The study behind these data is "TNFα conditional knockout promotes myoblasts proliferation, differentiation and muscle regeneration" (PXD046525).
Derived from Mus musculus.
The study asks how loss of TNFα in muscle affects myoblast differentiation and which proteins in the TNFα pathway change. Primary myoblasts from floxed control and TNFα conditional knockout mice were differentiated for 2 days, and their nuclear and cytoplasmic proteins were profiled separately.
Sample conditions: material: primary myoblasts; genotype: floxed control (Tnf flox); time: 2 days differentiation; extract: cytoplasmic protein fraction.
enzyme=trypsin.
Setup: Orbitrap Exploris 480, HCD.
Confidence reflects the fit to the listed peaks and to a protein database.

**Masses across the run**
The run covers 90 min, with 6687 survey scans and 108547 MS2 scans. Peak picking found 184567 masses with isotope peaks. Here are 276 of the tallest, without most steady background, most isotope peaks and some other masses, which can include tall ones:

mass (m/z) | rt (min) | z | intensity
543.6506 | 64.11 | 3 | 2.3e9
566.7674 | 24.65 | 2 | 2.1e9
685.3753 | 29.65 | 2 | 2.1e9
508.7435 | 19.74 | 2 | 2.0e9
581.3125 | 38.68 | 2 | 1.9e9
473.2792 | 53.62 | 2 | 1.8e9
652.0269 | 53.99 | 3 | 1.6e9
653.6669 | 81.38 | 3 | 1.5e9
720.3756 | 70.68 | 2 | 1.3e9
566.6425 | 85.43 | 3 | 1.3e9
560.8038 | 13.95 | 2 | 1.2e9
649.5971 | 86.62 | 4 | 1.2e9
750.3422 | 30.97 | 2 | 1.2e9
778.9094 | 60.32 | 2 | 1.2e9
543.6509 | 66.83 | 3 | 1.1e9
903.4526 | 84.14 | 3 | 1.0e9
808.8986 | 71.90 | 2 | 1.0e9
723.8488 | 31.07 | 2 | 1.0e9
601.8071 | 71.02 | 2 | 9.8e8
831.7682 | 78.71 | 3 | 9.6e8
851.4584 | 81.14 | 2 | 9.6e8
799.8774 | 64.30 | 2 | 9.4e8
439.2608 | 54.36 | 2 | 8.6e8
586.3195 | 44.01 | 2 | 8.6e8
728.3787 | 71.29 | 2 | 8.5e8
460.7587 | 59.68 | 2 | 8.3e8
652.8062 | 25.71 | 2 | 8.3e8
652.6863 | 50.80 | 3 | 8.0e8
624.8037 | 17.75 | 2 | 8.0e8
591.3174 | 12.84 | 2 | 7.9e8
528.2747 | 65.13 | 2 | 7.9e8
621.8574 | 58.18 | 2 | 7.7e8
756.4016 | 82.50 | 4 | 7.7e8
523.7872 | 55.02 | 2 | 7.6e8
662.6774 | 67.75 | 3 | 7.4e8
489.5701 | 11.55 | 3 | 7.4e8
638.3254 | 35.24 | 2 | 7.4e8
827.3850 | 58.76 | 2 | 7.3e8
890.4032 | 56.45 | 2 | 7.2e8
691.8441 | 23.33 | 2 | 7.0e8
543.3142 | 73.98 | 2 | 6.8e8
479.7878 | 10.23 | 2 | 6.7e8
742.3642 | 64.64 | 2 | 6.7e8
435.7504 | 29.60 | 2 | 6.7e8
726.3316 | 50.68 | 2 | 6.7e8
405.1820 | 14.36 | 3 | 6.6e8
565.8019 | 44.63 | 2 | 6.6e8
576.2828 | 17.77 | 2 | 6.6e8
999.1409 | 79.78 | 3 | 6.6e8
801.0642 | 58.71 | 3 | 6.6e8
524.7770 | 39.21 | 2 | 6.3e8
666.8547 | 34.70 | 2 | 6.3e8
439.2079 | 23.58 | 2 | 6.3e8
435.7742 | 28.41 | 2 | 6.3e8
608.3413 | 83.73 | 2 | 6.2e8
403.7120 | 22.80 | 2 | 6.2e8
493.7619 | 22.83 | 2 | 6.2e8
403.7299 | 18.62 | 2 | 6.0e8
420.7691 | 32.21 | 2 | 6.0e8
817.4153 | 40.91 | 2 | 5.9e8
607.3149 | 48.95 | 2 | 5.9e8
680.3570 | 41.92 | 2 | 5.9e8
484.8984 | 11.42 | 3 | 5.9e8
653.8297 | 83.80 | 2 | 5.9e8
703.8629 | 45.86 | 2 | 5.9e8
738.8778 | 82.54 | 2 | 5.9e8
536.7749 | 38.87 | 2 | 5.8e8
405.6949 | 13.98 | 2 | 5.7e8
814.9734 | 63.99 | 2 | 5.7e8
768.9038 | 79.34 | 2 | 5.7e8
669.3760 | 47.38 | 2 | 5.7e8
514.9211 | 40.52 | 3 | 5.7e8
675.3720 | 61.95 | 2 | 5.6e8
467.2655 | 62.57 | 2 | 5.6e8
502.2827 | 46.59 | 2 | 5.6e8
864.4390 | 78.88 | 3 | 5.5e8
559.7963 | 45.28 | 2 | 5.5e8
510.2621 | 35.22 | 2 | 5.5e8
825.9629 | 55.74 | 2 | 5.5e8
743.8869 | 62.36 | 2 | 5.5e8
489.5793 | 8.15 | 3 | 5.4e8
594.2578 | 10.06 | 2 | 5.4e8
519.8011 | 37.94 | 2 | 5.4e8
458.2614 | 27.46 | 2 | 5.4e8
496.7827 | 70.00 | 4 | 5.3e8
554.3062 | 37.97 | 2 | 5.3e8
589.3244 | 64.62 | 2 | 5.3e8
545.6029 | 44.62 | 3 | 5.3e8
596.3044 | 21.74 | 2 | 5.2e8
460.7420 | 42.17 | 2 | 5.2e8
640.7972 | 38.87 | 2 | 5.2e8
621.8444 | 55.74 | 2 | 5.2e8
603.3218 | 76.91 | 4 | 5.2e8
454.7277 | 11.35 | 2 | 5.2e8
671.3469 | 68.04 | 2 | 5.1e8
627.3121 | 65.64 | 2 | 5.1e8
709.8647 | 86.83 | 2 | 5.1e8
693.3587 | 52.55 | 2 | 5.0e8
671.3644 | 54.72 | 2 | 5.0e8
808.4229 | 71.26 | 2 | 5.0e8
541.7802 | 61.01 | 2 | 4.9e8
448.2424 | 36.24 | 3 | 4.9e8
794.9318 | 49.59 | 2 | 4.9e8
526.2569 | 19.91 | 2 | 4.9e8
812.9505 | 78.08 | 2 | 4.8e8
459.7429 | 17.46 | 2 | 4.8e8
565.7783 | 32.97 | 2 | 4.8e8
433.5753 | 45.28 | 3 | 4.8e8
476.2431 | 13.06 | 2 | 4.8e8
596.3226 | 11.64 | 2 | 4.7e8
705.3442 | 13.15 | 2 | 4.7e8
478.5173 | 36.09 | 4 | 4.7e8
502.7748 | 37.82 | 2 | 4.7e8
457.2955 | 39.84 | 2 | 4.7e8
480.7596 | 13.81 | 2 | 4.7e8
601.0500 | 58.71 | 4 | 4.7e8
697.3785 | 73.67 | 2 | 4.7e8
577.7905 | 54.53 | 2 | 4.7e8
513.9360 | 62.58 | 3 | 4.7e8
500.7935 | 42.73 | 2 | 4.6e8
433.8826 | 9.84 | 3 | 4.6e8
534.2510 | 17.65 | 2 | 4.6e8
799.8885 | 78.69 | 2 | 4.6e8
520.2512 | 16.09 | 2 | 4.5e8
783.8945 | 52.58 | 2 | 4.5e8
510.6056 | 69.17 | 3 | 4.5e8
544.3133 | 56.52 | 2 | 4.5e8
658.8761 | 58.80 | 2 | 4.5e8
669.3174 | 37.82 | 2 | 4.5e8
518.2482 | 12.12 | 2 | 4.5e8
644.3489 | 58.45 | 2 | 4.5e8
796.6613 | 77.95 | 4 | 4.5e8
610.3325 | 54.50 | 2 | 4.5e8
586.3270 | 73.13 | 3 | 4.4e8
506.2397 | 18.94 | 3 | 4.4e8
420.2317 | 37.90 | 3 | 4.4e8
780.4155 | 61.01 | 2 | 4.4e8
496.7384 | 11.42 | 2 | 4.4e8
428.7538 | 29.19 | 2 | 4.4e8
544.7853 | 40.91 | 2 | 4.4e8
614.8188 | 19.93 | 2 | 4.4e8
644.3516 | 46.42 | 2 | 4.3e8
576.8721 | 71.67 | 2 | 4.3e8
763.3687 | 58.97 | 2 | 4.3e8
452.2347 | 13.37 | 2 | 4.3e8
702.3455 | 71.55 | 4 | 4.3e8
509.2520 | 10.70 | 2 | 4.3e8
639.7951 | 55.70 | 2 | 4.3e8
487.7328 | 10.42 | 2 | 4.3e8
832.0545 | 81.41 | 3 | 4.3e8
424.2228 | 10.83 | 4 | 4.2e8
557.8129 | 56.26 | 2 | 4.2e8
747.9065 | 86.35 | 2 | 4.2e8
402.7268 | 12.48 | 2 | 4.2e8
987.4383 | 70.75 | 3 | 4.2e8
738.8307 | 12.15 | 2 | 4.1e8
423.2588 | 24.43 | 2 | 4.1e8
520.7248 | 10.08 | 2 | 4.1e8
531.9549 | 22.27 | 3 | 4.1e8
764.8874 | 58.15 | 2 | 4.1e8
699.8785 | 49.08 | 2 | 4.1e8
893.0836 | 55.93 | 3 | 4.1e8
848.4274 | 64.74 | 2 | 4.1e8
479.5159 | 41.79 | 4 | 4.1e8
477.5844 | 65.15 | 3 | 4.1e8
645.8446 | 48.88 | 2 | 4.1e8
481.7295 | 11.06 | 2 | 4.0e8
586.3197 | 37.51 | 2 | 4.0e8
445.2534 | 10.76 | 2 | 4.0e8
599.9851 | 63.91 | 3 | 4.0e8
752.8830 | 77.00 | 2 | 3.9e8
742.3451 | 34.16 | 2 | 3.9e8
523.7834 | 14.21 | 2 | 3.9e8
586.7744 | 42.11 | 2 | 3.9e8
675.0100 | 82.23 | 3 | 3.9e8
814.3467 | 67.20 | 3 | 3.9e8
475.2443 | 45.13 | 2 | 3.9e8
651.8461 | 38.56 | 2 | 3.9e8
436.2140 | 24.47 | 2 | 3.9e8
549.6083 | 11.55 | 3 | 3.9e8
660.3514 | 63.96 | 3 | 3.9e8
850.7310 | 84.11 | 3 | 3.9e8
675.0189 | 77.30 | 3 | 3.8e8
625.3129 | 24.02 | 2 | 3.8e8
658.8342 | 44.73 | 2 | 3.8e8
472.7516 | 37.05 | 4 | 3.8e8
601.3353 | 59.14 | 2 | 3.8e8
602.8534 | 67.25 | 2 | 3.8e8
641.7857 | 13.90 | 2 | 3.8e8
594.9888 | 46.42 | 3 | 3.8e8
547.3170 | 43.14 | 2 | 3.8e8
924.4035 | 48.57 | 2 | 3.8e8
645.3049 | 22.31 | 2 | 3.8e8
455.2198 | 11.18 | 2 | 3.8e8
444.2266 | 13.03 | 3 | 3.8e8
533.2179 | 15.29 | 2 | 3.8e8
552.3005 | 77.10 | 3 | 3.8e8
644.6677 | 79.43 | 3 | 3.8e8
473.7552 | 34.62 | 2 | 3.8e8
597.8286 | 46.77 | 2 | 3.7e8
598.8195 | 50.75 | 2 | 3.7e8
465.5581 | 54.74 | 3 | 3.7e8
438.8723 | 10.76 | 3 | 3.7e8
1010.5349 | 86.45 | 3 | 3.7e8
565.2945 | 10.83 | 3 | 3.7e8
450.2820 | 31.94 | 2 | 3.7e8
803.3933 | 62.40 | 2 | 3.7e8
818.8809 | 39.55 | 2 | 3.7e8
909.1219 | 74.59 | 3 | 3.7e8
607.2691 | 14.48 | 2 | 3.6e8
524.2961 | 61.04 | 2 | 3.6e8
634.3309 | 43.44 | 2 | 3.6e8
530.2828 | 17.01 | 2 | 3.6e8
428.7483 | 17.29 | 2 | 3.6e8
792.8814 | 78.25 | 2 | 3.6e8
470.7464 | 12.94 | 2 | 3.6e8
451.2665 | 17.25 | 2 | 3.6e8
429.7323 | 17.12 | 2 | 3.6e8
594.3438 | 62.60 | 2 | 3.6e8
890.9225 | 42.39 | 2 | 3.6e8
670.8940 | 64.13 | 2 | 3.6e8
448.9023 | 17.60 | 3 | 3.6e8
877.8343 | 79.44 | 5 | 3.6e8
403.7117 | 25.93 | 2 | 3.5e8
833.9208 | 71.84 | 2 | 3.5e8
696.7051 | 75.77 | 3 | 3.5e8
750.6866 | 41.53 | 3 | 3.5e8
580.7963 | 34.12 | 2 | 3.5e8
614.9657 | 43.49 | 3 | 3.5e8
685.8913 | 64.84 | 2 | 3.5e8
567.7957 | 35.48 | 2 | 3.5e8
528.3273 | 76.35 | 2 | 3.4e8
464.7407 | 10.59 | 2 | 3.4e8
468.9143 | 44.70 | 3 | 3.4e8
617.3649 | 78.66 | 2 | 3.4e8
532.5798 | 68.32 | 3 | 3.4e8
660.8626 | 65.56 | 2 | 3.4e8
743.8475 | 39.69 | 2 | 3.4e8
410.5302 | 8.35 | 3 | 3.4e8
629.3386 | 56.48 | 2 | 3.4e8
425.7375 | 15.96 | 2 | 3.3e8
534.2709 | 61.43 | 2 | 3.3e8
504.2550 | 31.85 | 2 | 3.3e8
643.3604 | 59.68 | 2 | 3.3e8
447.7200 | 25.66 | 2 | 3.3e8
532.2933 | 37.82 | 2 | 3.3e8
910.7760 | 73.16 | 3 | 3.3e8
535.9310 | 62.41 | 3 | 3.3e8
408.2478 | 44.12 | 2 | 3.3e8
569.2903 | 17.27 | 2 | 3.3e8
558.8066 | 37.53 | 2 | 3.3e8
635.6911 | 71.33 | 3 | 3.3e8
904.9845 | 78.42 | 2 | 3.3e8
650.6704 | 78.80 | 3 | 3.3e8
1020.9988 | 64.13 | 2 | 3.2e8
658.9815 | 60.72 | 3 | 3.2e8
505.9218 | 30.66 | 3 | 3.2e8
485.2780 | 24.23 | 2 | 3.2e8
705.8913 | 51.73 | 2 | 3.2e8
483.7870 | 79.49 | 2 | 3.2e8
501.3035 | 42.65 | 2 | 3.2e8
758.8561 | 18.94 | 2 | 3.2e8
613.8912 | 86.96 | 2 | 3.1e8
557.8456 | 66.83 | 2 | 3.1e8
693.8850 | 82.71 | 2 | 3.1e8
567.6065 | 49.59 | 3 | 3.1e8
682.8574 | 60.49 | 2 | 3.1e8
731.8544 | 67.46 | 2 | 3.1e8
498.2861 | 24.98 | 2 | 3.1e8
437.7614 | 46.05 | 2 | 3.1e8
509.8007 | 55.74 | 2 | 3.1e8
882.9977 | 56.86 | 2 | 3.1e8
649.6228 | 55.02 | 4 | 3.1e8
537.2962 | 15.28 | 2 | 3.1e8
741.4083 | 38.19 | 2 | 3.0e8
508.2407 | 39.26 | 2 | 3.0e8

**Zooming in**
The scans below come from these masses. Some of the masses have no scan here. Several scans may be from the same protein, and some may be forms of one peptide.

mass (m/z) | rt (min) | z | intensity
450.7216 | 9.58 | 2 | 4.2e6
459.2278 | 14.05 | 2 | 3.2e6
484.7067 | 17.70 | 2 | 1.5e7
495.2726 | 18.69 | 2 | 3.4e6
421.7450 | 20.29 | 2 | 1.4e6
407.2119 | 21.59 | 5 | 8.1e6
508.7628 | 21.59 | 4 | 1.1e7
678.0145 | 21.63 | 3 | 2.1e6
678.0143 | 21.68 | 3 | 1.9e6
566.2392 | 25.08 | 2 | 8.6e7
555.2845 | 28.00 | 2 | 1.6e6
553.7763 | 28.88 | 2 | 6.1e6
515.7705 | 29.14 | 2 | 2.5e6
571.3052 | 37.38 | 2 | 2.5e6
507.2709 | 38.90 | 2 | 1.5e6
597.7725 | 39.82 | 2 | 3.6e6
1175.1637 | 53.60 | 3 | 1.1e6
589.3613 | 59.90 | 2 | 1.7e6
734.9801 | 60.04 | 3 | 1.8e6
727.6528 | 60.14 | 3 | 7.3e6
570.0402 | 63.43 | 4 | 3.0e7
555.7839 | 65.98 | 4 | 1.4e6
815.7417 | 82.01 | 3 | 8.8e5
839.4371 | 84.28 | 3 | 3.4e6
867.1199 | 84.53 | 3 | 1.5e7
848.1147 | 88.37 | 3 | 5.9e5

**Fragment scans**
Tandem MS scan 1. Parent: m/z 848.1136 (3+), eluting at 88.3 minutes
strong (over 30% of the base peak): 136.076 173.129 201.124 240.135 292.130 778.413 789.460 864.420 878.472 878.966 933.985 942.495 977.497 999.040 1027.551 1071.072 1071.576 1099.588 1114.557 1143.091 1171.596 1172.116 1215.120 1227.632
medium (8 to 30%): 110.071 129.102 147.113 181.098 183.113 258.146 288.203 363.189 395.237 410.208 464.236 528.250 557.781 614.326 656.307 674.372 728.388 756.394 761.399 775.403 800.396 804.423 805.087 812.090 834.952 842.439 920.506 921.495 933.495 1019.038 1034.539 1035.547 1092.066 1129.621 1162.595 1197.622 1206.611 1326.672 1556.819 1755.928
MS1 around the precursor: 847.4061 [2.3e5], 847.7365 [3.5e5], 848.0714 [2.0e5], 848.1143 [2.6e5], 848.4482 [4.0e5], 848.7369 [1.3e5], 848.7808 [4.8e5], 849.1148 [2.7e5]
Peak identities: 147.11 y_1, 363.19 y_3, 464.24 y_4, 674.37 y_6, 761.40 y_7, 864.42 y_8, 977.50 y_9, 1114.56 y_10, 557.78 y_10 2+, 1227.63 y_11, 614.33 y_11 2+, 778.41 y_14 2+, 834.95 y_15 2+, 1755.93 y_16, 878.47 y_16 2+, 942.50 y_17 2+, 999.04 y_18 2+, 1027.55 y_19 2+, 1071.07 y_20 2+, 1099.59 y_21 2+, 1143.09 y_22 2+, 1171.60 y_23 2+, 1215.12 y_24 2+, 201.12 b_2, 258.15 b_3, 129.10 y_1-H2O, 933.50 y_17-H2O 2+, 933.99 y_17-NH3 2+, 1019.04 y_19-NH3 2+, 1162.60 y_23-H2O 2+, 1206.61 y_24-NH3 2+, 183.11 b_2-H2O, 240.14 b_3-H2O, 528.25 b_7-H2O, 173.13 a_2, 842.44 precursor-NH3 3+, 110.07 imm H, 878.97 y_16 2+ isotope, 1071.58 y_20 2+ isotope
Best hit: LSGSGSGLQSLTNILHLCSPLTSEK, probability 0.99

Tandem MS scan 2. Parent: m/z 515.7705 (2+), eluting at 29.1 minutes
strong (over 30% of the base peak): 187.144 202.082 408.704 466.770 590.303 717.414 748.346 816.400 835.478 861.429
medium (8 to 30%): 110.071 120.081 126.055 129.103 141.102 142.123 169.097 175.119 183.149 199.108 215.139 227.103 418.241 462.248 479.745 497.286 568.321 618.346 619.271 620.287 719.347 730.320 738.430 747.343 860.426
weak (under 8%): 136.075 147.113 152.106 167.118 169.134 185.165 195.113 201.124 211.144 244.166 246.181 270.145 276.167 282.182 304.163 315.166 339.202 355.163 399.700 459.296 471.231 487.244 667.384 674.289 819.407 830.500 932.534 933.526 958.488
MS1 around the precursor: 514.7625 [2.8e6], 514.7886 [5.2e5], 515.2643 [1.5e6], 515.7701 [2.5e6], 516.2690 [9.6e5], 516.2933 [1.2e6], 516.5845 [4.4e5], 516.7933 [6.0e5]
Peak identities: 175.12 y_1, 276.17 y_2, 462.25 y_3, 590.30 y_4, 719.35 y_5, 816.40 y_6, 408.70 y_6 2+, 215.14 b_2, 399.70 y_6-H2O 2+, 187.14 a_2, 355.16 internal-PEQ
Best hit: LTPEQWTR, probability 0.99

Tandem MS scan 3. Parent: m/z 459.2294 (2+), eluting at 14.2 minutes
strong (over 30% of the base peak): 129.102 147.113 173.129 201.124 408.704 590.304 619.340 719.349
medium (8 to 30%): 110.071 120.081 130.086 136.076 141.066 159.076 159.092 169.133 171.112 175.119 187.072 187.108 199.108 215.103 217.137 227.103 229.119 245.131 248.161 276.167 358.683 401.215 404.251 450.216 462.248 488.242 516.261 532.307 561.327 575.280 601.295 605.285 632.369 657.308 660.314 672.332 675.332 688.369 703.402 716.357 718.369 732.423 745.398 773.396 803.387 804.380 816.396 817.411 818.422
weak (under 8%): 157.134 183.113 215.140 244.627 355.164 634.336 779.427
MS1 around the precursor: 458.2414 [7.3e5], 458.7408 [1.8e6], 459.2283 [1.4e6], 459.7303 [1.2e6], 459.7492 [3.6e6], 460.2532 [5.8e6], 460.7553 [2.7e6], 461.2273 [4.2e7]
Compared with scan 2, the neutral mass is about 113.08 Da lighter. Shared peaks include scan 2's y_1, y_2, y_3, y_4, y_5, y_6 and y_6 2+.
Peak identities: 175.12 y_1, 276.17 y_2, 462.25 y_3, 590.30 y_4, 719.35 y_5, 816.40 y_6, 408.70 y_6 2+, 199.11 b_2, 171.11 a_2, 355.16 internal-PEQ, 159.09 imm W
Best hit: TPEQWTR, probability 0.99

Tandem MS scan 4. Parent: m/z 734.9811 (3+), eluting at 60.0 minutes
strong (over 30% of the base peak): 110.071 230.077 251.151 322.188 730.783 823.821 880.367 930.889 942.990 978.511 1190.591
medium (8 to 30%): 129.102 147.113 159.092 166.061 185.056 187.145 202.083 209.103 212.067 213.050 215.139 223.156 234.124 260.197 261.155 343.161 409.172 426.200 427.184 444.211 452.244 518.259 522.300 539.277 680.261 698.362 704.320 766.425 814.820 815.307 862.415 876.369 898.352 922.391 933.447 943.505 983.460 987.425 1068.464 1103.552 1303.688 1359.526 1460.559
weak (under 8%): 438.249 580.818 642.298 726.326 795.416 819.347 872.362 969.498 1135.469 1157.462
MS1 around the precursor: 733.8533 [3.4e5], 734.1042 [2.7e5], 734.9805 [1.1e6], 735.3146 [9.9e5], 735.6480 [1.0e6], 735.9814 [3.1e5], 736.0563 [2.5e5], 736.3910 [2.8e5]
Peak identities: 147.11 y_1, 261.16 y_2, 518.26 y_4, 704.32 y_6, 819.35 y_7, 876.37 y_8, 1135.47 y_10, 680.26 y_12 2+, 1460.56 y_13, 730.78 y_13 2+, 823.82 y_14 2+, 880.37 y_15 2+, 930.89 y_16 2+, 987.43 y_17 2+, 230.08 b_2, 343.16 b_3, 444.21 b_4, 1068.46 b_9, 129.10 y_1-H2O, 814.82 y_14-H2O 2+, 815.31 y_14-NH3 2+, 212.07 b_2-H2O, 213.05 b_2-NH3, 426.20 b_4-H2O, 427.18 b_4-NH3, 539.28 b_5-H2O, 202.08 a_2, 187.15 internal-LT-CO, 215.14 internal-LT, 159.09 imm W
Best hit: DNLTLWTSDMQGDGEEQNK, carrying a sodium ion in place of a proton (+21.982 Da) at an undetermined site, probability 0.90

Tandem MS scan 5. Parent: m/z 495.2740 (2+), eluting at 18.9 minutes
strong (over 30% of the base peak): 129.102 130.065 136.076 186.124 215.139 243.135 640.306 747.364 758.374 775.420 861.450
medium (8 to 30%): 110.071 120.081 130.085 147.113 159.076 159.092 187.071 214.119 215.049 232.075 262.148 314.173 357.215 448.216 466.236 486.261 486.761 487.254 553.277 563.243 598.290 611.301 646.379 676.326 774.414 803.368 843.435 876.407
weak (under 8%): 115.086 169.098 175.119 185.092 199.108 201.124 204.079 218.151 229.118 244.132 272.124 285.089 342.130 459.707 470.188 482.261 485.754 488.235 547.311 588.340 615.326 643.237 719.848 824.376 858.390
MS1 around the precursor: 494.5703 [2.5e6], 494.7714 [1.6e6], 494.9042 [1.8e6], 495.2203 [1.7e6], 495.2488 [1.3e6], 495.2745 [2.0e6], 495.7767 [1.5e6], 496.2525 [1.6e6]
Peak identities: 147.11 y_1, 588.34 y_5, 774.41 y_6, 861.45 y_7, 615.33 b_5, 843.44 b_7, 129.10 y_1-H2O, 130.09 y_1-NH3, 244.13 y_2-H2O, 357.22 y_3-H2O, 199.11 b_2-NH3, 486.76 precursor-NH3 2+, 159.09 imm W
Best hit: KSWNVIDK, probability 0.99

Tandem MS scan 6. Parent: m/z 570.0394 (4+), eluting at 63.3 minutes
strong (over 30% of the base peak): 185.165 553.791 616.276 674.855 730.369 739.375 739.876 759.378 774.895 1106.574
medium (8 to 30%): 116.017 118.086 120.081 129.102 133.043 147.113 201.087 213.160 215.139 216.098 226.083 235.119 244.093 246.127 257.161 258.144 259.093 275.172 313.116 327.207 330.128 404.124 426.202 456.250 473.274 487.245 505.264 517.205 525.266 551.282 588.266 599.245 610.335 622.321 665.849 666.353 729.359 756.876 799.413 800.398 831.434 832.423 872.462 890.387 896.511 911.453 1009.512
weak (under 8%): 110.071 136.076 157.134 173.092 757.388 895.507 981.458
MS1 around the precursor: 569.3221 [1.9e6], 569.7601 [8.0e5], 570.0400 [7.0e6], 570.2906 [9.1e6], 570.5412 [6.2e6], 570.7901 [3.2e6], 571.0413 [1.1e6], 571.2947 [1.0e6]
Peak identities: 147.11 y_1, 275.17 y_2, 551.28 y_4, 622.32 y_5, 759.38 y_6, 872.46 y_7, 505.26 y_8 2+, 1106.57 y_9, 553.79 y_9 2+, 610.34 y_10 2+, 674.86 y_11 2+, 739.38 y_12 2+, 774.90 y_13 2+, 831.43 y_14 2+, 911.45 y_15 2+, 213.16 b_2, 327.21 b_3, 456.25 b_4, 616.28 b_5, 729.36 b_6, 800.40 b_7, 129.10 y_1-H2O, 257.16 y_2-H2O, 258.14 y_2-NH3, 665.85 y_11-H2O 2+, 730.37 y_12-H2O 2+, 599.25 b_5-NH3, 185.17 a_2, 173.09 internal-AE-CO, 201.09 internal-AE, 216.10 internal-NE-CO, 226.08 internal-NE-H2O, 235.12 internal-PH, 244.09 internal-NE, 259.09 internal-EE, 330.13 internal-AEE, 404.12 internal-NEC[Carbamidomethyl], 517.21 internal-NEC[Carbamidomethyl]L, 110.07 imm H, 120.08 imm F, 133.04 imm C(cam), 666.35 y_11-H2O 2+ isotope, 739.88 y_12 2+ isotope
Best hit: LVNEC[Carbamidomethyl]LAEELPHIHAFEQK, probability 0.99

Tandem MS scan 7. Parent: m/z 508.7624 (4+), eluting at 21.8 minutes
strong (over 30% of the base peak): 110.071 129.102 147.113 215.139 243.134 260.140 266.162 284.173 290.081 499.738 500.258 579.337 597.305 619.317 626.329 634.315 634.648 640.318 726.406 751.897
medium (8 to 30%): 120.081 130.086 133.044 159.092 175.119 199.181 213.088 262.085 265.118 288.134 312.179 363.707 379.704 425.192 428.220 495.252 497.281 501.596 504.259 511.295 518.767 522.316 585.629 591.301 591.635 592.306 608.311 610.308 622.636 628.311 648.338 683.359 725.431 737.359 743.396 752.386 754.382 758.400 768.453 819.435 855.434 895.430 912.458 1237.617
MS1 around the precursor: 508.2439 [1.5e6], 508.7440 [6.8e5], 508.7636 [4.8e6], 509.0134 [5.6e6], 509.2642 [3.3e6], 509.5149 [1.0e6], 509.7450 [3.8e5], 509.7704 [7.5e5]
Peak identities: 147.11 y_1, 284.17 y_2, 497.28 y_4, 626.33 y_5, 754.38 y_6, 855.43 y_7, 428.22 y_7 2+, 912.46 y_8, 1237.62 y_11, 619.32 y_11 2+, 683.36 y_12 2+, 751.90 y_13 2+, 501.60 y_13 3+, 597.31 y_15 3+, 640.32 y_16 3+, 243.13 b_2, 504.26 b_8 2+, 129.10 y_1-H2O, 130.09 y_1-NH3, 266.16 y_2-H2O, 608.31 y_5-H2O, 737.36 y_6-NH3, 895.43 y_8-NH3, 610.31 y_11-H2O 2+, 495.25 b_8-H2O 2+, 215.14 a_2, 213.09 internal-PD, 260.14 internal-TW-CO, 288.13 internal-TW, 425.19 internal-TWH, 110.07 imm H, 159.09 imm W
Best hit: IETWHKPDLGTQENVHK, probability 0.99

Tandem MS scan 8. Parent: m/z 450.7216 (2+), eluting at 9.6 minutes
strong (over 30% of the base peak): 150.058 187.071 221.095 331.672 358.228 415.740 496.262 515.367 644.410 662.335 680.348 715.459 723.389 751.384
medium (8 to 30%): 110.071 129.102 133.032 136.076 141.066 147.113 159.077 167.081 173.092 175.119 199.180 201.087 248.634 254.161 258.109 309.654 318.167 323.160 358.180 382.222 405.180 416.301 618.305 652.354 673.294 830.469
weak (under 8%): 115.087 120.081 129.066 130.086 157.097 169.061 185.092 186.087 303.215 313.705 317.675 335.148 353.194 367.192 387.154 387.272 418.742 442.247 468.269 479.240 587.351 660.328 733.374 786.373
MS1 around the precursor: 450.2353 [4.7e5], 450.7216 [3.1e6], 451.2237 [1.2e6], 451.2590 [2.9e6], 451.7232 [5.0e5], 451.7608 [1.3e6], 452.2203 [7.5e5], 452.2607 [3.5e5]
Peak identities: 150.06 y_1, 221.10 y_2, 405.18 y_4, 254.16 b_2, 382.22 b_3, 496.26 b_4, 248.63 b_4 2+, 680.35 b_6, 751.38 b_7, 479.24 b_4-NH3, 662.34 b_6-H2O, 331.67 b_6-H2O 2+, 733.37 b_7-H2O, 367.19 b_7-H2O 2+, 468.27 a_4, 652.35 a_6, 723.39 a_7
Best hit: RPQNPSAM, probability 0.98
Further peaks fit a co-eluting peptide: ADAEVLRK (2+), giving 147.11 y_1, 187.07 b_2, 258.11 b_3, 303.22 y_2, 387.15 b_4, 416.30 y_3, 515.37 y_4, 644.41 y_5, 830.47 y_7

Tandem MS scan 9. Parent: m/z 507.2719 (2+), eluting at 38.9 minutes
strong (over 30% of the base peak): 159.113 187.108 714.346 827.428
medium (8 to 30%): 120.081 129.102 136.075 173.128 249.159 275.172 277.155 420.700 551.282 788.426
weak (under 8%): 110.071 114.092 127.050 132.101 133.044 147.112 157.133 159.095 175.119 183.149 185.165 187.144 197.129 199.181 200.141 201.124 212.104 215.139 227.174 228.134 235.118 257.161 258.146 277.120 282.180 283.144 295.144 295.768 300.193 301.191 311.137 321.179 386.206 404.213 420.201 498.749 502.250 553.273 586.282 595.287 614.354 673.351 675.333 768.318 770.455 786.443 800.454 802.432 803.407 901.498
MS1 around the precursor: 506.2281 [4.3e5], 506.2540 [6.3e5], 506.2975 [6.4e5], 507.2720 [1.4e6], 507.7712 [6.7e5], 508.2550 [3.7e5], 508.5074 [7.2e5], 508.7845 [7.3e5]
Peak identities: 147.11 y_1, 275.17 y_2, 404.21 y_3, 551.28 y_4, 714.35 y_5, 827.43 y_6, 187.11 b_2, 300.19 b_3, 129.10 y_1-H2O, 257.16 y_2-H2O, 258.15 y_2-NH3, 386.21 y_3-H2O, 282.18 b_3-H2O, 159.11 a_2, 498.75 precursor-NH3 2+, 249.16 internal-LY-CO, 277.12 internal-FE, 277.16 internal-LY, 283.14 internal-YF-CO, 311.14 internal-YF, 120.08 imm F, 136.08 imm Y
Best hit: SVLYFEQK, probability 0.99

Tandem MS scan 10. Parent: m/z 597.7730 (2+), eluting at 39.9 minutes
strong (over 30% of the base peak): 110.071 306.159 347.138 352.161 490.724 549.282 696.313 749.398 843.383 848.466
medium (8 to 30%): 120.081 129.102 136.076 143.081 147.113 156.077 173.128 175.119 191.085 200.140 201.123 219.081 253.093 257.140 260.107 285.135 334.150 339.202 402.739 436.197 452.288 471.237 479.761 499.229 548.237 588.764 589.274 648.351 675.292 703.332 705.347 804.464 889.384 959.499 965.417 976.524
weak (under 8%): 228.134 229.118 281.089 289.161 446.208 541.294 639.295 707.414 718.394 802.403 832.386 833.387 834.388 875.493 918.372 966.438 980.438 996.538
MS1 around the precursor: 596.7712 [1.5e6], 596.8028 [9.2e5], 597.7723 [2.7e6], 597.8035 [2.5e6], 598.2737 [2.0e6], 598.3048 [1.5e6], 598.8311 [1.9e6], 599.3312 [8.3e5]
Peak identities: 175.12 y_1, 306.16 y_2, 639.30 y_5, 696.31 y_6, 843.38 y_7, 980.44 y_8, 490.72 y_8 2+, 548.24 y_9 2+, 352.16 b_3, 499.23 b_4, 889.38 b_8, 334.15 b_3-H2O, 471.24 a_4, 588.76 precursor-H2O 2+, 253.09 internal-DH, 257.14 internal-HF-CO, 285.14 internal-HF, 110.07 imm H, 120.08 imm F
Best hit: VDHFGFADMR, probability 0.99
Further peaks fit a co-eluting peptide: SMQVTVLTC[Carbamidomethyl]R (2+), giving 219.08 b_2, 347.14 b_3, 436.20 y_3, 446.21 b_4, 549.28 y_4, 648.35 y_5, 749.40 y_6, 848.47 y_7, 976.52 y_8

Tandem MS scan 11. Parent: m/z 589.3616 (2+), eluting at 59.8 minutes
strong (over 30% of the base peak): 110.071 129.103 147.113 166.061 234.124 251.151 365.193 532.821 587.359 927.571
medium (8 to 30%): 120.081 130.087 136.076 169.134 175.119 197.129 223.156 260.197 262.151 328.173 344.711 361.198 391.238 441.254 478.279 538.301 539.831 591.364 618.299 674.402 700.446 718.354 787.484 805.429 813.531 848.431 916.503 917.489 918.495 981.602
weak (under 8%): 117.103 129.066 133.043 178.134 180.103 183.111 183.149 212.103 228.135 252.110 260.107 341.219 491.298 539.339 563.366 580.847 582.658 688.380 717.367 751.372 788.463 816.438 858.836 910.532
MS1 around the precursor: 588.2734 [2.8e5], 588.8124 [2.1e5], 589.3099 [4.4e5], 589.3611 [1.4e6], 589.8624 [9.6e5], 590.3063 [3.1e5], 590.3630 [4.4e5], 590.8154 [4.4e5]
Peak identities: 147.11 y_1, 260.20 y_2, 391.24 y_3, 587.36 y_5, 700.45 y_6, 813.53 y_7, 927.57 y_8, 532.82 y_9 2+, 251.15 b_2, 365.19 b_3, 478.28 b_4, 591.36 b_5, 344.71 b_6 2+, 787.48 b_7, 129.10 y_1-H2O, 130.09 y_1-NH3, 223.16 a_2, 563.37 a_5, 580.85 precursor-NH3 2+, 169.13 internal-PV-CO, 197.13 internal-PV, 228.14 internal-NL, 252.11 internal-HN, 341.22 internal-NLI, 441.25 internal-IPVM, 110.07 imm H
Best hit: IHNLIPVMLK, probability 0.99

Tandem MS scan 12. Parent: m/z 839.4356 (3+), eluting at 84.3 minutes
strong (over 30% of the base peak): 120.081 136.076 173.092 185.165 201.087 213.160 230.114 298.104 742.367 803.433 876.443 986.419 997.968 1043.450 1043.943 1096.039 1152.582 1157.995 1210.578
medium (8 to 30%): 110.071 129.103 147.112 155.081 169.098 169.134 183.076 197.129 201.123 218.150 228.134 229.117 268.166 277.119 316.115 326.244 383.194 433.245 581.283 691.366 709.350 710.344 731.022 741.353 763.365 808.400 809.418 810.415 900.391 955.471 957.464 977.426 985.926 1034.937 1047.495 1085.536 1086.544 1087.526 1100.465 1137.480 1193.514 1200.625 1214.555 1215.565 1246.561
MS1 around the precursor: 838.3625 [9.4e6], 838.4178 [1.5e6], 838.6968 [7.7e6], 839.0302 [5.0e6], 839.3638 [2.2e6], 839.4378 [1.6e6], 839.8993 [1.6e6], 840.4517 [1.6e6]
Peak identities: 147.11 y_1, 691.37 y_7, 1152.58 y_11, 997.97 y_18 2+, 1047.50 y_19 2+, 1096.04 y_20 2+, 731.02 y_20 3+, 213.16 b_2, 326.24 b_3, 129.10 y_1-H2O, 763.37 y_14-NH3 2+, 1087.53 y_20-NH3 2+, 1200.63 y_22-NH3 2+, 185.17 a_2, 136.08 imm Y
Best hit: VILPVSVDEYQVGQLYSVAEASK and a sodium ion in place of a proton (+21.982 Da), position not fixed by the fragments, probability 0.40

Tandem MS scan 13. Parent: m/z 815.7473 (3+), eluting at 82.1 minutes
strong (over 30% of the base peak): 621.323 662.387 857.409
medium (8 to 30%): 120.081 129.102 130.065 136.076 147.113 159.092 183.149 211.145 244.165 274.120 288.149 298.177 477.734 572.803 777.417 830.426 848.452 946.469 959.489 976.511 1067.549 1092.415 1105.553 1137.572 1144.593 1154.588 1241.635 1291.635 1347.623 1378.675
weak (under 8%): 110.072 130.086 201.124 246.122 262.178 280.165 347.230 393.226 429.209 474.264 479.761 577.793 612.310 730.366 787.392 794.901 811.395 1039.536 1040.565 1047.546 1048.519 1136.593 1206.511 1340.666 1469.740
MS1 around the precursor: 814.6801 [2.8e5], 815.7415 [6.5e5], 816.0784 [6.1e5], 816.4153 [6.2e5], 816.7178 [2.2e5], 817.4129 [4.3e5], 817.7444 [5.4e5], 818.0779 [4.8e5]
Peak identities: 147.11 y_1, 347.23 y_3, 662.39 y_6, 777.42 y_7, 848.45 y_8, 976.51 y_9, 1105.55 y_10, 1291.64 y_11, 1378.68 y_12, 794.90 y_14 2+, 830.43 y_15 2+, 288.15 b_2, 857.41 b_8, 429.21 b_8 2+, 477.73 b_9 2+, 1067.55 b_10, 1154.59 b_11, 577.79 b_11 2+, 1340.67 b_12, 129.10 y_1-H2O, 130.09 y_1-NH3, 201.12 y_4-NH3 2+, 959.49 y_9-NH3, 183.15 internal-PI-CO, 211.15 internal-PI, 274.12 internal-SW, 280.17 internal-PIS-H2O, 298.18 internal-PIS, 120.08 imm F, 159.09 imm W
Best hit: MRPASWGAPISWEQADPFASLK, probability 0.90

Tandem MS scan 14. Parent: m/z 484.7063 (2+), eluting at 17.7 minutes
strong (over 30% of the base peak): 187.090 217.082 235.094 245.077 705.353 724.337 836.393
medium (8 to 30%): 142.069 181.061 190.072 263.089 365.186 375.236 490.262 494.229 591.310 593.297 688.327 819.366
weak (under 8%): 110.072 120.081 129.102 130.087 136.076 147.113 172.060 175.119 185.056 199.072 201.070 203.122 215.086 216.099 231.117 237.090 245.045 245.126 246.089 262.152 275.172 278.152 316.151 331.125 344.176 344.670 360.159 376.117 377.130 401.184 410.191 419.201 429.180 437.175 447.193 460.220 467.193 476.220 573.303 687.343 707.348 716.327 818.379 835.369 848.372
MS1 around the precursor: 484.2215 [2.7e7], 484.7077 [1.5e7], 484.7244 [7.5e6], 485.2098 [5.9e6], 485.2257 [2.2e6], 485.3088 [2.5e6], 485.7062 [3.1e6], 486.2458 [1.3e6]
Peak identities: 147.11 y_1, 278.15 y_2, 365.19 y_3, 494.23 y_4, 593.30 y_5, 724.34 y_6, 245.08 b_2, 376.12 b_3, 129.10 y_1-H2O, 130.09 y_1-NH3, 476.22 y_4-H2O, 835.37 y_7-H2O, 217.08 a_2, 316.15 internal-VES, 360.16 internal-EMV, 447.19 internal-MVES
Best hit: DEMVESMK, probability 0.99

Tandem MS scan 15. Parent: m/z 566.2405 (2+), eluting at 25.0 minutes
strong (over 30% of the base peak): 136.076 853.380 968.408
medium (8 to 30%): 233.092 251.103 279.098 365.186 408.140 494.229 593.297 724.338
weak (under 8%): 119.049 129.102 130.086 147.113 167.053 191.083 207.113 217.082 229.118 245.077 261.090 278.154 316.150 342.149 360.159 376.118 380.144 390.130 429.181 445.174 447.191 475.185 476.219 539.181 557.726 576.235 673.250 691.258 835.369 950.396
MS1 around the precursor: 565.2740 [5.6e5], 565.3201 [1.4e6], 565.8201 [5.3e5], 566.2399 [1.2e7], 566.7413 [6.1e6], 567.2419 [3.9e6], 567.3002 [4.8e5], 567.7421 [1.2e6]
Compared with scan 14, this peptide measures about 163.07 Da heavier. The peaks in common include scan 14's y_1, y_2, y_3, y_4, y_5 and y_6. Moved by the same mass: that scan's b_2 to 408.14 (b_3 here), b_3 to 539.18 (b_4 here).
Peak identities: 147.11 y_1, 278.15 y_2, 365.19 y_3, 494.23 y_4, 593.30 y_5, 724.34 y_6, 853.38 y_7, 968.41 y_8, 279.10 b_2, 408.14 b_3, 539.18 b_4, 129.10 y_1-H2O, 130.09 y_1-NH3, 476.22 y_4-H2O, 835.37 y_7-H2O, 950.40 y_8-H2O, 261.09 b_2-H2O, 390.13 b_3-H2O, 251.10 a_2, 380.14 a_3, 557.73 precursor-NH3 2+, 217.08 internal-ES, 229.12 internal-VE, 245.08 internal-DE, 316.15 internal-VES, 342.15 internal-EMV-H2O, 360.16 internal-EMV, 376.12 internal-DEM, 447.19 internal-MVES, 475.19 internal-DEMV, 136.08 imm Y
Best hit: YDEMVESMK, probability 0.99

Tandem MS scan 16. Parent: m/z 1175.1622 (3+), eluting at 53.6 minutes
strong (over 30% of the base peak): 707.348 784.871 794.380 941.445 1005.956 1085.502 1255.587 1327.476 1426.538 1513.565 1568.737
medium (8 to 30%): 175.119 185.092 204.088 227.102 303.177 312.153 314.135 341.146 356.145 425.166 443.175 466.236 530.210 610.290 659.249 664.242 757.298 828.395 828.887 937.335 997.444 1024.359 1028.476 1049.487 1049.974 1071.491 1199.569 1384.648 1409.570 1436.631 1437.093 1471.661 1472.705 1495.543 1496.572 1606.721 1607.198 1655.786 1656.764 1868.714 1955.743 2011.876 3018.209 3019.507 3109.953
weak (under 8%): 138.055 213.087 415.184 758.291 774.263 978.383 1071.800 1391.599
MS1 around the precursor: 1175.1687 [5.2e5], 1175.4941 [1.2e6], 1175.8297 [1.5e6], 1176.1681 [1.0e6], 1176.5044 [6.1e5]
Peak identities: 175.12 y_1, 303.18 y_2, 466.24 y_3, 610.29 y_5, 707.35 y_6, 794.38 y_7, 941.45 y_8, 1028.48 y_9, 1085.50 y_10, 1255.59 y_12, 1384.65 y_13, 1471.66 y_14, 1568.74 y_15, 784.87 y_15 2+, 1655.79 y_16, 828.40 y_16 2+, 1005.96 y_19 2+, 1049.49 y_20 2+, 659.25 b_5, 774.26 b_6, 937.34 b_7, 1024.36 b_8, 1327.48 b_11, 664.24 b_11 2+, 1426.54 b_12, 1513.57 b_13, 757.30 b_13 2+, 1868.71 b_16, 1955.74 b_17, 978.38 b_17 2+, 997.44 y_19-NH3 2+, 1495.54 b_13-H2O, 1496.57 b_13-NH3, 185.09 internal-SP, 227.10 internal-PE, 314.14 internal-SPE, 356.15 internal-PEE, 443.18 internal-SPEE
Best hit: NEDYHDYSSTDVSPEESPSEGLGSFSPGSYQR, probability 0.99

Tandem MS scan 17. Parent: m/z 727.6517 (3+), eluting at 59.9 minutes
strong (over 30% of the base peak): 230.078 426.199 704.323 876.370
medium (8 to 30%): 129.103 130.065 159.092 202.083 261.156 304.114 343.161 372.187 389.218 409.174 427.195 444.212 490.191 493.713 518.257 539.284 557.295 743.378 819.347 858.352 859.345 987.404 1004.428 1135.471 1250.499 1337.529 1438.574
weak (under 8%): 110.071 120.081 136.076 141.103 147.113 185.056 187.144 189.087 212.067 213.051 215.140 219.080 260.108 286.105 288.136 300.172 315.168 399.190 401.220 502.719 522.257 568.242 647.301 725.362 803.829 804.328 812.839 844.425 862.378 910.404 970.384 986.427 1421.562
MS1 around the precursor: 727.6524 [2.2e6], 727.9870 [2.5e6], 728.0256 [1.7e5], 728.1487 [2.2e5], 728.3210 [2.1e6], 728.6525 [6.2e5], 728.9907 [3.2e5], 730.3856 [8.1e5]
Compared with scan 4, the neutral mass is about 21.99 Da lighter. Recurring here: that scan's b_4, y_1, y_2, y_4, y_6, y_7, y_8 and y_10. Moved by the same mass, divided by the ion's charge: scan 4's y_13 to 1438.57, y_14 2+ to 812.84.
Peak identities: 147.11 y_1, 261.16 y_2, 389.22 y_3, 518.26 y_4, 647.30 y_5, 704.32 y_6, 819.35 y_7, 876.37 y_8, 1004.43 y_9, 502.72 y_9 2+, 1135.47 y_10, 568.24 y_10 2+, 1250.50 y_11, 1337.53 y_12, 1438.57 y_13, 812.84 y_14 2+, 230.08 b_2, 343.16 b_3, 444.21 b_4, 557.30 b_5, 743.38 b_6, 844.43 b_7, 129.10 y_1-H2O, 372.19 y_3-NH3, 858.35 y_8-H2O, 859.35 y_8-NH3, 986.43 y_9-H2O, 987.40 y_9-NH3, 493.71 y_9-H2O 2+, 1421.56 y_13-NH3, 803.83 y_14-H2O 2+, 804.33 y_14-NH3 2+, 212.07 b_2-H2O, 213.05 b_2-NH3, 426.20 b_4-H2O, 539.28 b_5-H2O, 725.36 b_6-H2O, 202.08 a_2, 315.17 a_3, 187.14 internal-LT-CO, 189.09 internal-TS, 215.14 internal-LT, 260.11 internal-MQ, 286.11 internal-TSD-H2O, 288.14 internal-WT, 300.17 internal-LW, 304.11 internal-TSD, 401.22 internal-TLW, 490.19 internal-WTSD, 159.09 imm W
Best hit: DNLTLWTSDMQGDGEEQNK, probability 0.99

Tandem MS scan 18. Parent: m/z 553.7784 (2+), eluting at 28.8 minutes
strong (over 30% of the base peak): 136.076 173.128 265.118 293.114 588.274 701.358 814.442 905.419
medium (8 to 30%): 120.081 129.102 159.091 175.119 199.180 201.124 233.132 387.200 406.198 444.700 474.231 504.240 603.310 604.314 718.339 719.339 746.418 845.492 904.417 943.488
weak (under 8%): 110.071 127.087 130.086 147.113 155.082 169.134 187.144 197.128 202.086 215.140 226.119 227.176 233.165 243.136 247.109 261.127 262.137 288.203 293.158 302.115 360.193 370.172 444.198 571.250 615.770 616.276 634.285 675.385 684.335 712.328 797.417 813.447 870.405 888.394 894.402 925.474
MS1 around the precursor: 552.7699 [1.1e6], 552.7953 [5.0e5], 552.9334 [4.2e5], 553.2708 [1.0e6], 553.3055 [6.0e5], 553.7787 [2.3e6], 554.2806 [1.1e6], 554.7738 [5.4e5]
Peak identities: 175.12 y_1, 387.20 y_3, 474.23 y_4, 588.27 y_5, 701.36 y_6, 814.44 y_7, 943.49 y_8, 293.11 b_2, 406.20 b_3, 370.17 y_3-NH3, 571.25 y_5-NH3, 684.34 y_6-NH3, 797.42 y_7-NH3, 925.47 y_8-H2O, 265.12 a_2, 199.18 internal-IL-CO, 215.14 internal-EI-CO, 227.18 internal-IL, 243.14 internal-EI, 136.08 imm Y
Best hit: YEILNSPDR, probability 0.99

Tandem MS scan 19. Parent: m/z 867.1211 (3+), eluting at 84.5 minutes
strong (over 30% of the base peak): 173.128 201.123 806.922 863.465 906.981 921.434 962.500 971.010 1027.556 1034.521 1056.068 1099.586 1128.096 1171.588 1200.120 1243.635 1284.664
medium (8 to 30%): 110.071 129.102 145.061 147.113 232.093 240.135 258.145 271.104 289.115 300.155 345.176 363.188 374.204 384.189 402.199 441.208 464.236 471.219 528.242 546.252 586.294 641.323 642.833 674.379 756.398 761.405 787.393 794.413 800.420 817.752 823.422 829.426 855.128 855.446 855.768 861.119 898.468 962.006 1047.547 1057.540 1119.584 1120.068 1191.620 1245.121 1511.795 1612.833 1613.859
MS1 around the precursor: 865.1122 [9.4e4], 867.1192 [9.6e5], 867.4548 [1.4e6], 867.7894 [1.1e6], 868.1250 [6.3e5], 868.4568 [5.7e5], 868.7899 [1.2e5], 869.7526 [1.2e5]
Against scan 1, the neutral mass is about 57.02 Da heavier. Recurring here: that scan's b_2, b_3, y_1, y_3, y_4, y_6 and y_7. Moved by the same mass, divided by the ion's charge: that scan's y_8 to 921.43, y_9 to 1034.52, y_10 to 1171.59, y_10 2+ to 586.29, y_11 to 1284.66.
Peak identities: 147.11 y_1, 363.19 y_3, 464.24 y_4, 674.38 y_6, 761.41 y_7, 921.43 y_8, 1034.52 y_9, 1171.59 y_10, 586.29 y_10 2+, 1284.66 y_11, 642.83 y_11 2+, 1511.80 y_13, 756.40 y_13 2+, 1612.83 y_14, 806.92 y_14 2+, 863.47 y_15 2+, 906.98 y_16 2+, 971.01 y_17 2+, 1027.56 y_18 2+, 1056.07 y_19 2+, 1099.59 y_20 2+, 1128.10 y_21 2+, 1200.12 y_23 2+, 1243.64 y_24 2+, 829.43 y_24 3+, 201.12 b_2, 258.15 b_3, 345.18 b_4, 402.20 b_5, 546.25 b_7, 787.39 b_9, 129.10 y_1-H2O, 898.47 y_16-NH3 2+, 962.01 y_17-H2O 2+, 962.50 y_17-NH3 2+, 1047.55 y_19-NH3 2+, 1119.58 y_21-NH3 2+, 240.14 b_3-H2O, 384.19 b_5-H2O, 471.22 b_6-H2O, 528.24 b_7-H2O, 641.32 b_8-H2O, 173.13 a_2, 374.20 a_5, 861.12 precursor-H2O 3+, 145.06 internal-SG, 232.09 internal-SGS, 289.12 internal-SGSG, 110.07 imm H
Best hit: LSGSGSGLQSLTNILHLC[Carbamidomethyl]SPLTSEK, probability 0.99

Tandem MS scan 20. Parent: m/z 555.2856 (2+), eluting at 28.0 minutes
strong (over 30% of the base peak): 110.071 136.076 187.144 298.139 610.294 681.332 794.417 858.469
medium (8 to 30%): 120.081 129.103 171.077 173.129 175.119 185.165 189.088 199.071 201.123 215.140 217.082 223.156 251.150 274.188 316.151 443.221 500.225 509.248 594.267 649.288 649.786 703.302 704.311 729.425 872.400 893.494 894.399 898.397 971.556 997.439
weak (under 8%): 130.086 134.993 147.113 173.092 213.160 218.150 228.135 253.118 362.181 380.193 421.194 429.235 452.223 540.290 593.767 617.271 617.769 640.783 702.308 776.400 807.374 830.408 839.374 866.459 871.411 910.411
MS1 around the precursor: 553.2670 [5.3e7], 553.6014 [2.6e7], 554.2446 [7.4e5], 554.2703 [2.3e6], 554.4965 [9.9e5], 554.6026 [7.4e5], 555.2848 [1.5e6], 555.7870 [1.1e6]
Peak identities: 175.12 y_1, 452.22 y_4, 509.25 y_5, 610.29 y_6, 681.33 y_7, 794.42 y_8, 217.08 b_2, 316.15 b_3, 429.24 b_4, 776.40 y_8-H2O, 199.07 b_2-H2O, 298.14 b_3-H2O, 189.09 a_2, 173.09 internal-AT, 173.13 internal-TV-CO, 185.17 internal-VI-CO, 201.12 internal-TV, 213.16 internal-VI, 136.08 imm Y
Best hit: N[Deamidated]TVIATGGYGR, probability 0.98

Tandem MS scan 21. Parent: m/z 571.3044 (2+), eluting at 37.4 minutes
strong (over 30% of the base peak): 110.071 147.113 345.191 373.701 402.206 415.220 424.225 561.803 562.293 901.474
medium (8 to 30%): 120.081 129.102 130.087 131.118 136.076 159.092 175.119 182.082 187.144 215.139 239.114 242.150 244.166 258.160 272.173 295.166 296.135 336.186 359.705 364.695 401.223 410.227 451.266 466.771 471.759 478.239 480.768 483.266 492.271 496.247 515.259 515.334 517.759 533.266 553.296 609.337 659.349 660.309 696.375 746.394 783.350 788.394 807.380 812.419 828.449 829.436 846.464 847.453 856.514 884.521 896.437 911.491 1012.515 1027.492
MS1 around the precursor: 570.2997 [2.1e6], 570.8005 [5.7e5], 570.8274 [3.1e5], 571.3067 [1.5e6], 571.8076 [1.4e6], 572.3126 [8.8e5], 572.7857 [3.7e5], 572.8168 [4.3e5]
Peak identities: 182.08 y_1, 295.17 y_2, 533.27 y_4, 846.46 y_7, 492.27 y_8 2+, 296.14 b_3, 496.25 b_5, 609.34 b_6, 746.39 b_7, 373.70 b_7 2+, 847.45 b_8, 424.23 b_8 2+, 480.77 b_9 2+, 515.26 y_4-H2O, 483.27 y_8-H2O 2+, 478.24 b_5-H2O, 364.70 b_7-H2O 2+, 829.44 b_8-H2O, 415.22 b_8-H2O 2+, 471.76 b_9-H2O 2+, 562.29 precursor-H2O 2+, 187.14 internal-TL-CO, 215.14 internal-TL, 239.11 internal-HT, 451.27 internal-HSLL, 110.07 imm H, 136.08 imm Y
Best hit: TGHSLLHTLY, probability 0.99

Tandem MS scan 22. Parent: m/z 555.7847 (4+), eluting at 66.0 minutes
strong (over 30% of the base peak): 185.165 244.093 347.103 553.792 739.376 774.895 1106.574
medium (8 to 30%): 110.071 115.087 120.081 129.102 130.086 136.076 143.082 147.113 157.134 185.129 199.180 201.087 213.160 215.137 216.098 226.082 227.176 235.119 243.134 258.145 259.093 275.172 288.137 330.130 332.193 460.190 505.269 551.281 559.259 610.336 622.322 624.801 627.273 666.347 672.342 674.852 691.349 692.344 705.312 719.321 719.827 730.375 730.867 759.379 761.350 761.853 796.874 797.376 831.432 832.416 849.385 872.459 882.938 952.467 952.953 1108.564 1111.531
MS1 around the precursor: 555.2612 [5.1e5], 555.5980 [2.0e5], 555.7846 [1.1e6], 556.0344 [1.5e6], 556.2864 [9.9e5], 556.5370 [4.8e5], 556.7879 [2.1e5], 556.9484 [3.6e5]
Against scan 6, this peptide measures about 57.02 Da lighter. The peaks in common include that scan's y_8 2+, y_9, y_9 2+, y_10 2+, y_11 2+, y_12 2+, y_13 2+ and y_14 2+. Moved by the same mass, divided by the ion's charge: that scan's b_5 to 559.26, b_6 to 672.34, y_15 2+ to 882.94.
Peak identities: 147.11 y_1, 275.17 y_2, 551.28 y_4, 622.32 y_5, 759.38 y_6, 872.46 y_7, 505.27 y_8 2+, 1106.57 y_9, 553.79 y_9 2+, 610.34 y_10 2+, 674.85 y_11 2+, 739.38 y_12 2+, 774.90 y_13 2+, 831.43 y_14 2+, 882.94 y_15 2+, 213.16 b_2, 559.26 b_5, 672.34 b_6, 129.10 y_1-H2O, 130.09 y_1-NH3, 258.15 y_2-NH3, 666.35 y_11-NH3 2+, 730.38 y_12-H2O 2+, 730.87 y_12-NH3 2+, 185.17 a_2, 157.13 internal-LA-CO, 185.13 internal-LA, 201.09 internal-AE, 215.14 internal-EL-CO, 216.10 internal-NE-CO, 226.08 internal-NE-H2O, 235.12 internal-PH, 243.13 internal-EL, 244.09 internal-NE, 259.09 internal-EE, 288.14 internal-CLA, 330.13 internal-AEE, 347.10 internal-NEC, 460.19 internal-NECL, 110.07 imm H, 120.08 imm F
Best hit: LVNECLAEELPHIHAFEQK, probability 0.99

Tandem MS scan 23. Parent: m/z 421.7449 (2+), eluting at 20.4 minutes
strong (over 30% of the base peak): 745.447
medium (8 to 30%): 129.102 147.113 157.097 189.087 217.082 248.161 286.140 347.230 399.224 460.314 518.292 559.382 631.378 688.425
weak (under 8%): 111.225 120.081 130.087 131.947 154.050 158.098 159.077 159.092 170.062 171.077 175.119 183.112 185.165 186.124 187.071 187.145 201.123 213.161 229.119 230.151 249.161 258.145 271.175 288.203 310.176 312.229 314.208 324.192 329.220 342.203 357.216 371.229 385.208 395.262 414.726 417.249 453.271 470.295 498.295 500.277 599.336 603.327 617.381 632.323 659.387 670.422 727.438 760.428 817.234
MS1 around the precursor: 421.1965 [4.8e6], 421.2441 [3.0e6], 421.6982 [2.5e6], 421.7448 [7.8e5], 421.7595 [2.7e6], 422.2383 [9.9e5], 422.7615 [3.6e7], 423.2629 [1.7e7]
Peak identities: none
Best hit: not identified

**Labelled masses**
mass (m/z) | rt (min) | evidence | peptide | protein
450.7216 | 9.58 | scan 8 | RPQNPSAM | Hm13
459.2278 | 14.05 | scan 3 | TPEQWTR | Bola2
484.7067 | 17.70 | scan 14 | DEMVESMK | Ywhae
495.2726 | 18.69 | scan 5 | KSWNVIDK | Prcp
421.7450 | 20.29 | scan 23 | unknown | -
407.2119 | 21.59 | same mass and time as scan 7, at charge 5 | IETWHKPDLGTQENVHK | Pitpna
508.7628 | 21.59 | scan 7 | IETWHKPDLGTQENVHK | Pitpna
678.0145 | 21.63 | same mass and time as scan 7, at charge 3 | IETWHKPDLGTQENVHK | Pitpna
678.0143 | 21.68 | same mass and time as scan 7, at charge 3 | IETWHKPDLGTQENVHK | Pitpna
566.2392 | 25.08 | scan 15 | YDEMVESMK | Ywhae
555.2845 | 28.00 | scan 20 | N[Deamidated]TVIATGGYGR | Sdha
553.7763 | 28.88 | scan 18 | YEILNSPDR | Ywhae
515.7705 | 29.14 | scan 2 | LTPEQWTR | Bola2
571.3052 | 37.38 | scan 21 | TGHSLLHTLY | Sdha
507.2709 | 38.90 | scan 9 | SVLYFEQK | Prcp
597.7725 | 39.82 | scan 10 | VDHFGFADMR | Prcp
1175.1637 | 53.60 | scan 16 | NEDYHDYSSTDVSPEESPSEGLGSFSPGSYQR | Slc36a1
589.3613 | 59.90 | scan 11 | IHNLIPVMLK | Coq8a
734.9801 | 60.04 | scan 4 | DNLTLWTSDMQGDGEEQNK with a sodium ion in place of a proton (+21.982 Da); the site is not settled | Ywhae
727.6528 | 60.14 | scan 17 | DNLTLWTSDMQGDGEEQNK | Ywhae
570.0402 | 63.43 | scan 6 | LVNEC[Carbamidomethyl]LAEELPHIHAFEQK | Bola2
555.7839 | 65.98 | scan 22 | LVNECLAEELPHIHAFEQK | Bola2
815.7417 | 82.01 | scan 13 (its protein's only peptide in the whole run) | MRPASWGAPISWEQADPFASLK | Mfsd14a (rests on one peptide)
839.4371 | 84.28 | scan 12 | VILPVSVDEYQVGQLYSVAEASK, carrying a sodium ion in place of a proton (+21.982 Da) at an undetermined site (only a guess) | Pitpna, if the peptide is right
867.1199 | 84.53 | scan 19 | LSGSGSGLQSLTNILHLC[Carbamidomethyl]SPLTSEK | Prcp
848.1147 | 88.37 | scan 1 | LSGSGSGLQSLTNILHLCSPLTSEK | Prcp

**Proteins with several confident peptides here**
- Scans 1, 5, 9, 10 and 19: 4 peptides of Lysosomal Pro-X carboxypeptidase (Prcp, Q7TMR0). These scans cover residues 47-64 and 237-269 of its 491 residues.
- Scans 2, 3, 6 and 22: 3 peptides of BolA-like protein 2 (Bola2, Q8BGS2). These scans cover residues 55-73 and 75-82 of its 86 residues.
- Scans 4, 14, 15, 17 and 18: 4 peptides of 14-3-3 protein epsilon (Ywhae, P62259). These scans cover residues 20-28, 182-190 and 226-244 of its 255 residues.
- Scans 20 and 21: 2 peptides of Succinate dehydrogenase [ubiquinone] flavoprotein subunit, mitochondrial (Sdha, Q8K2B3). These scans cover residues 196-205 and 251-261 of its 664 residues.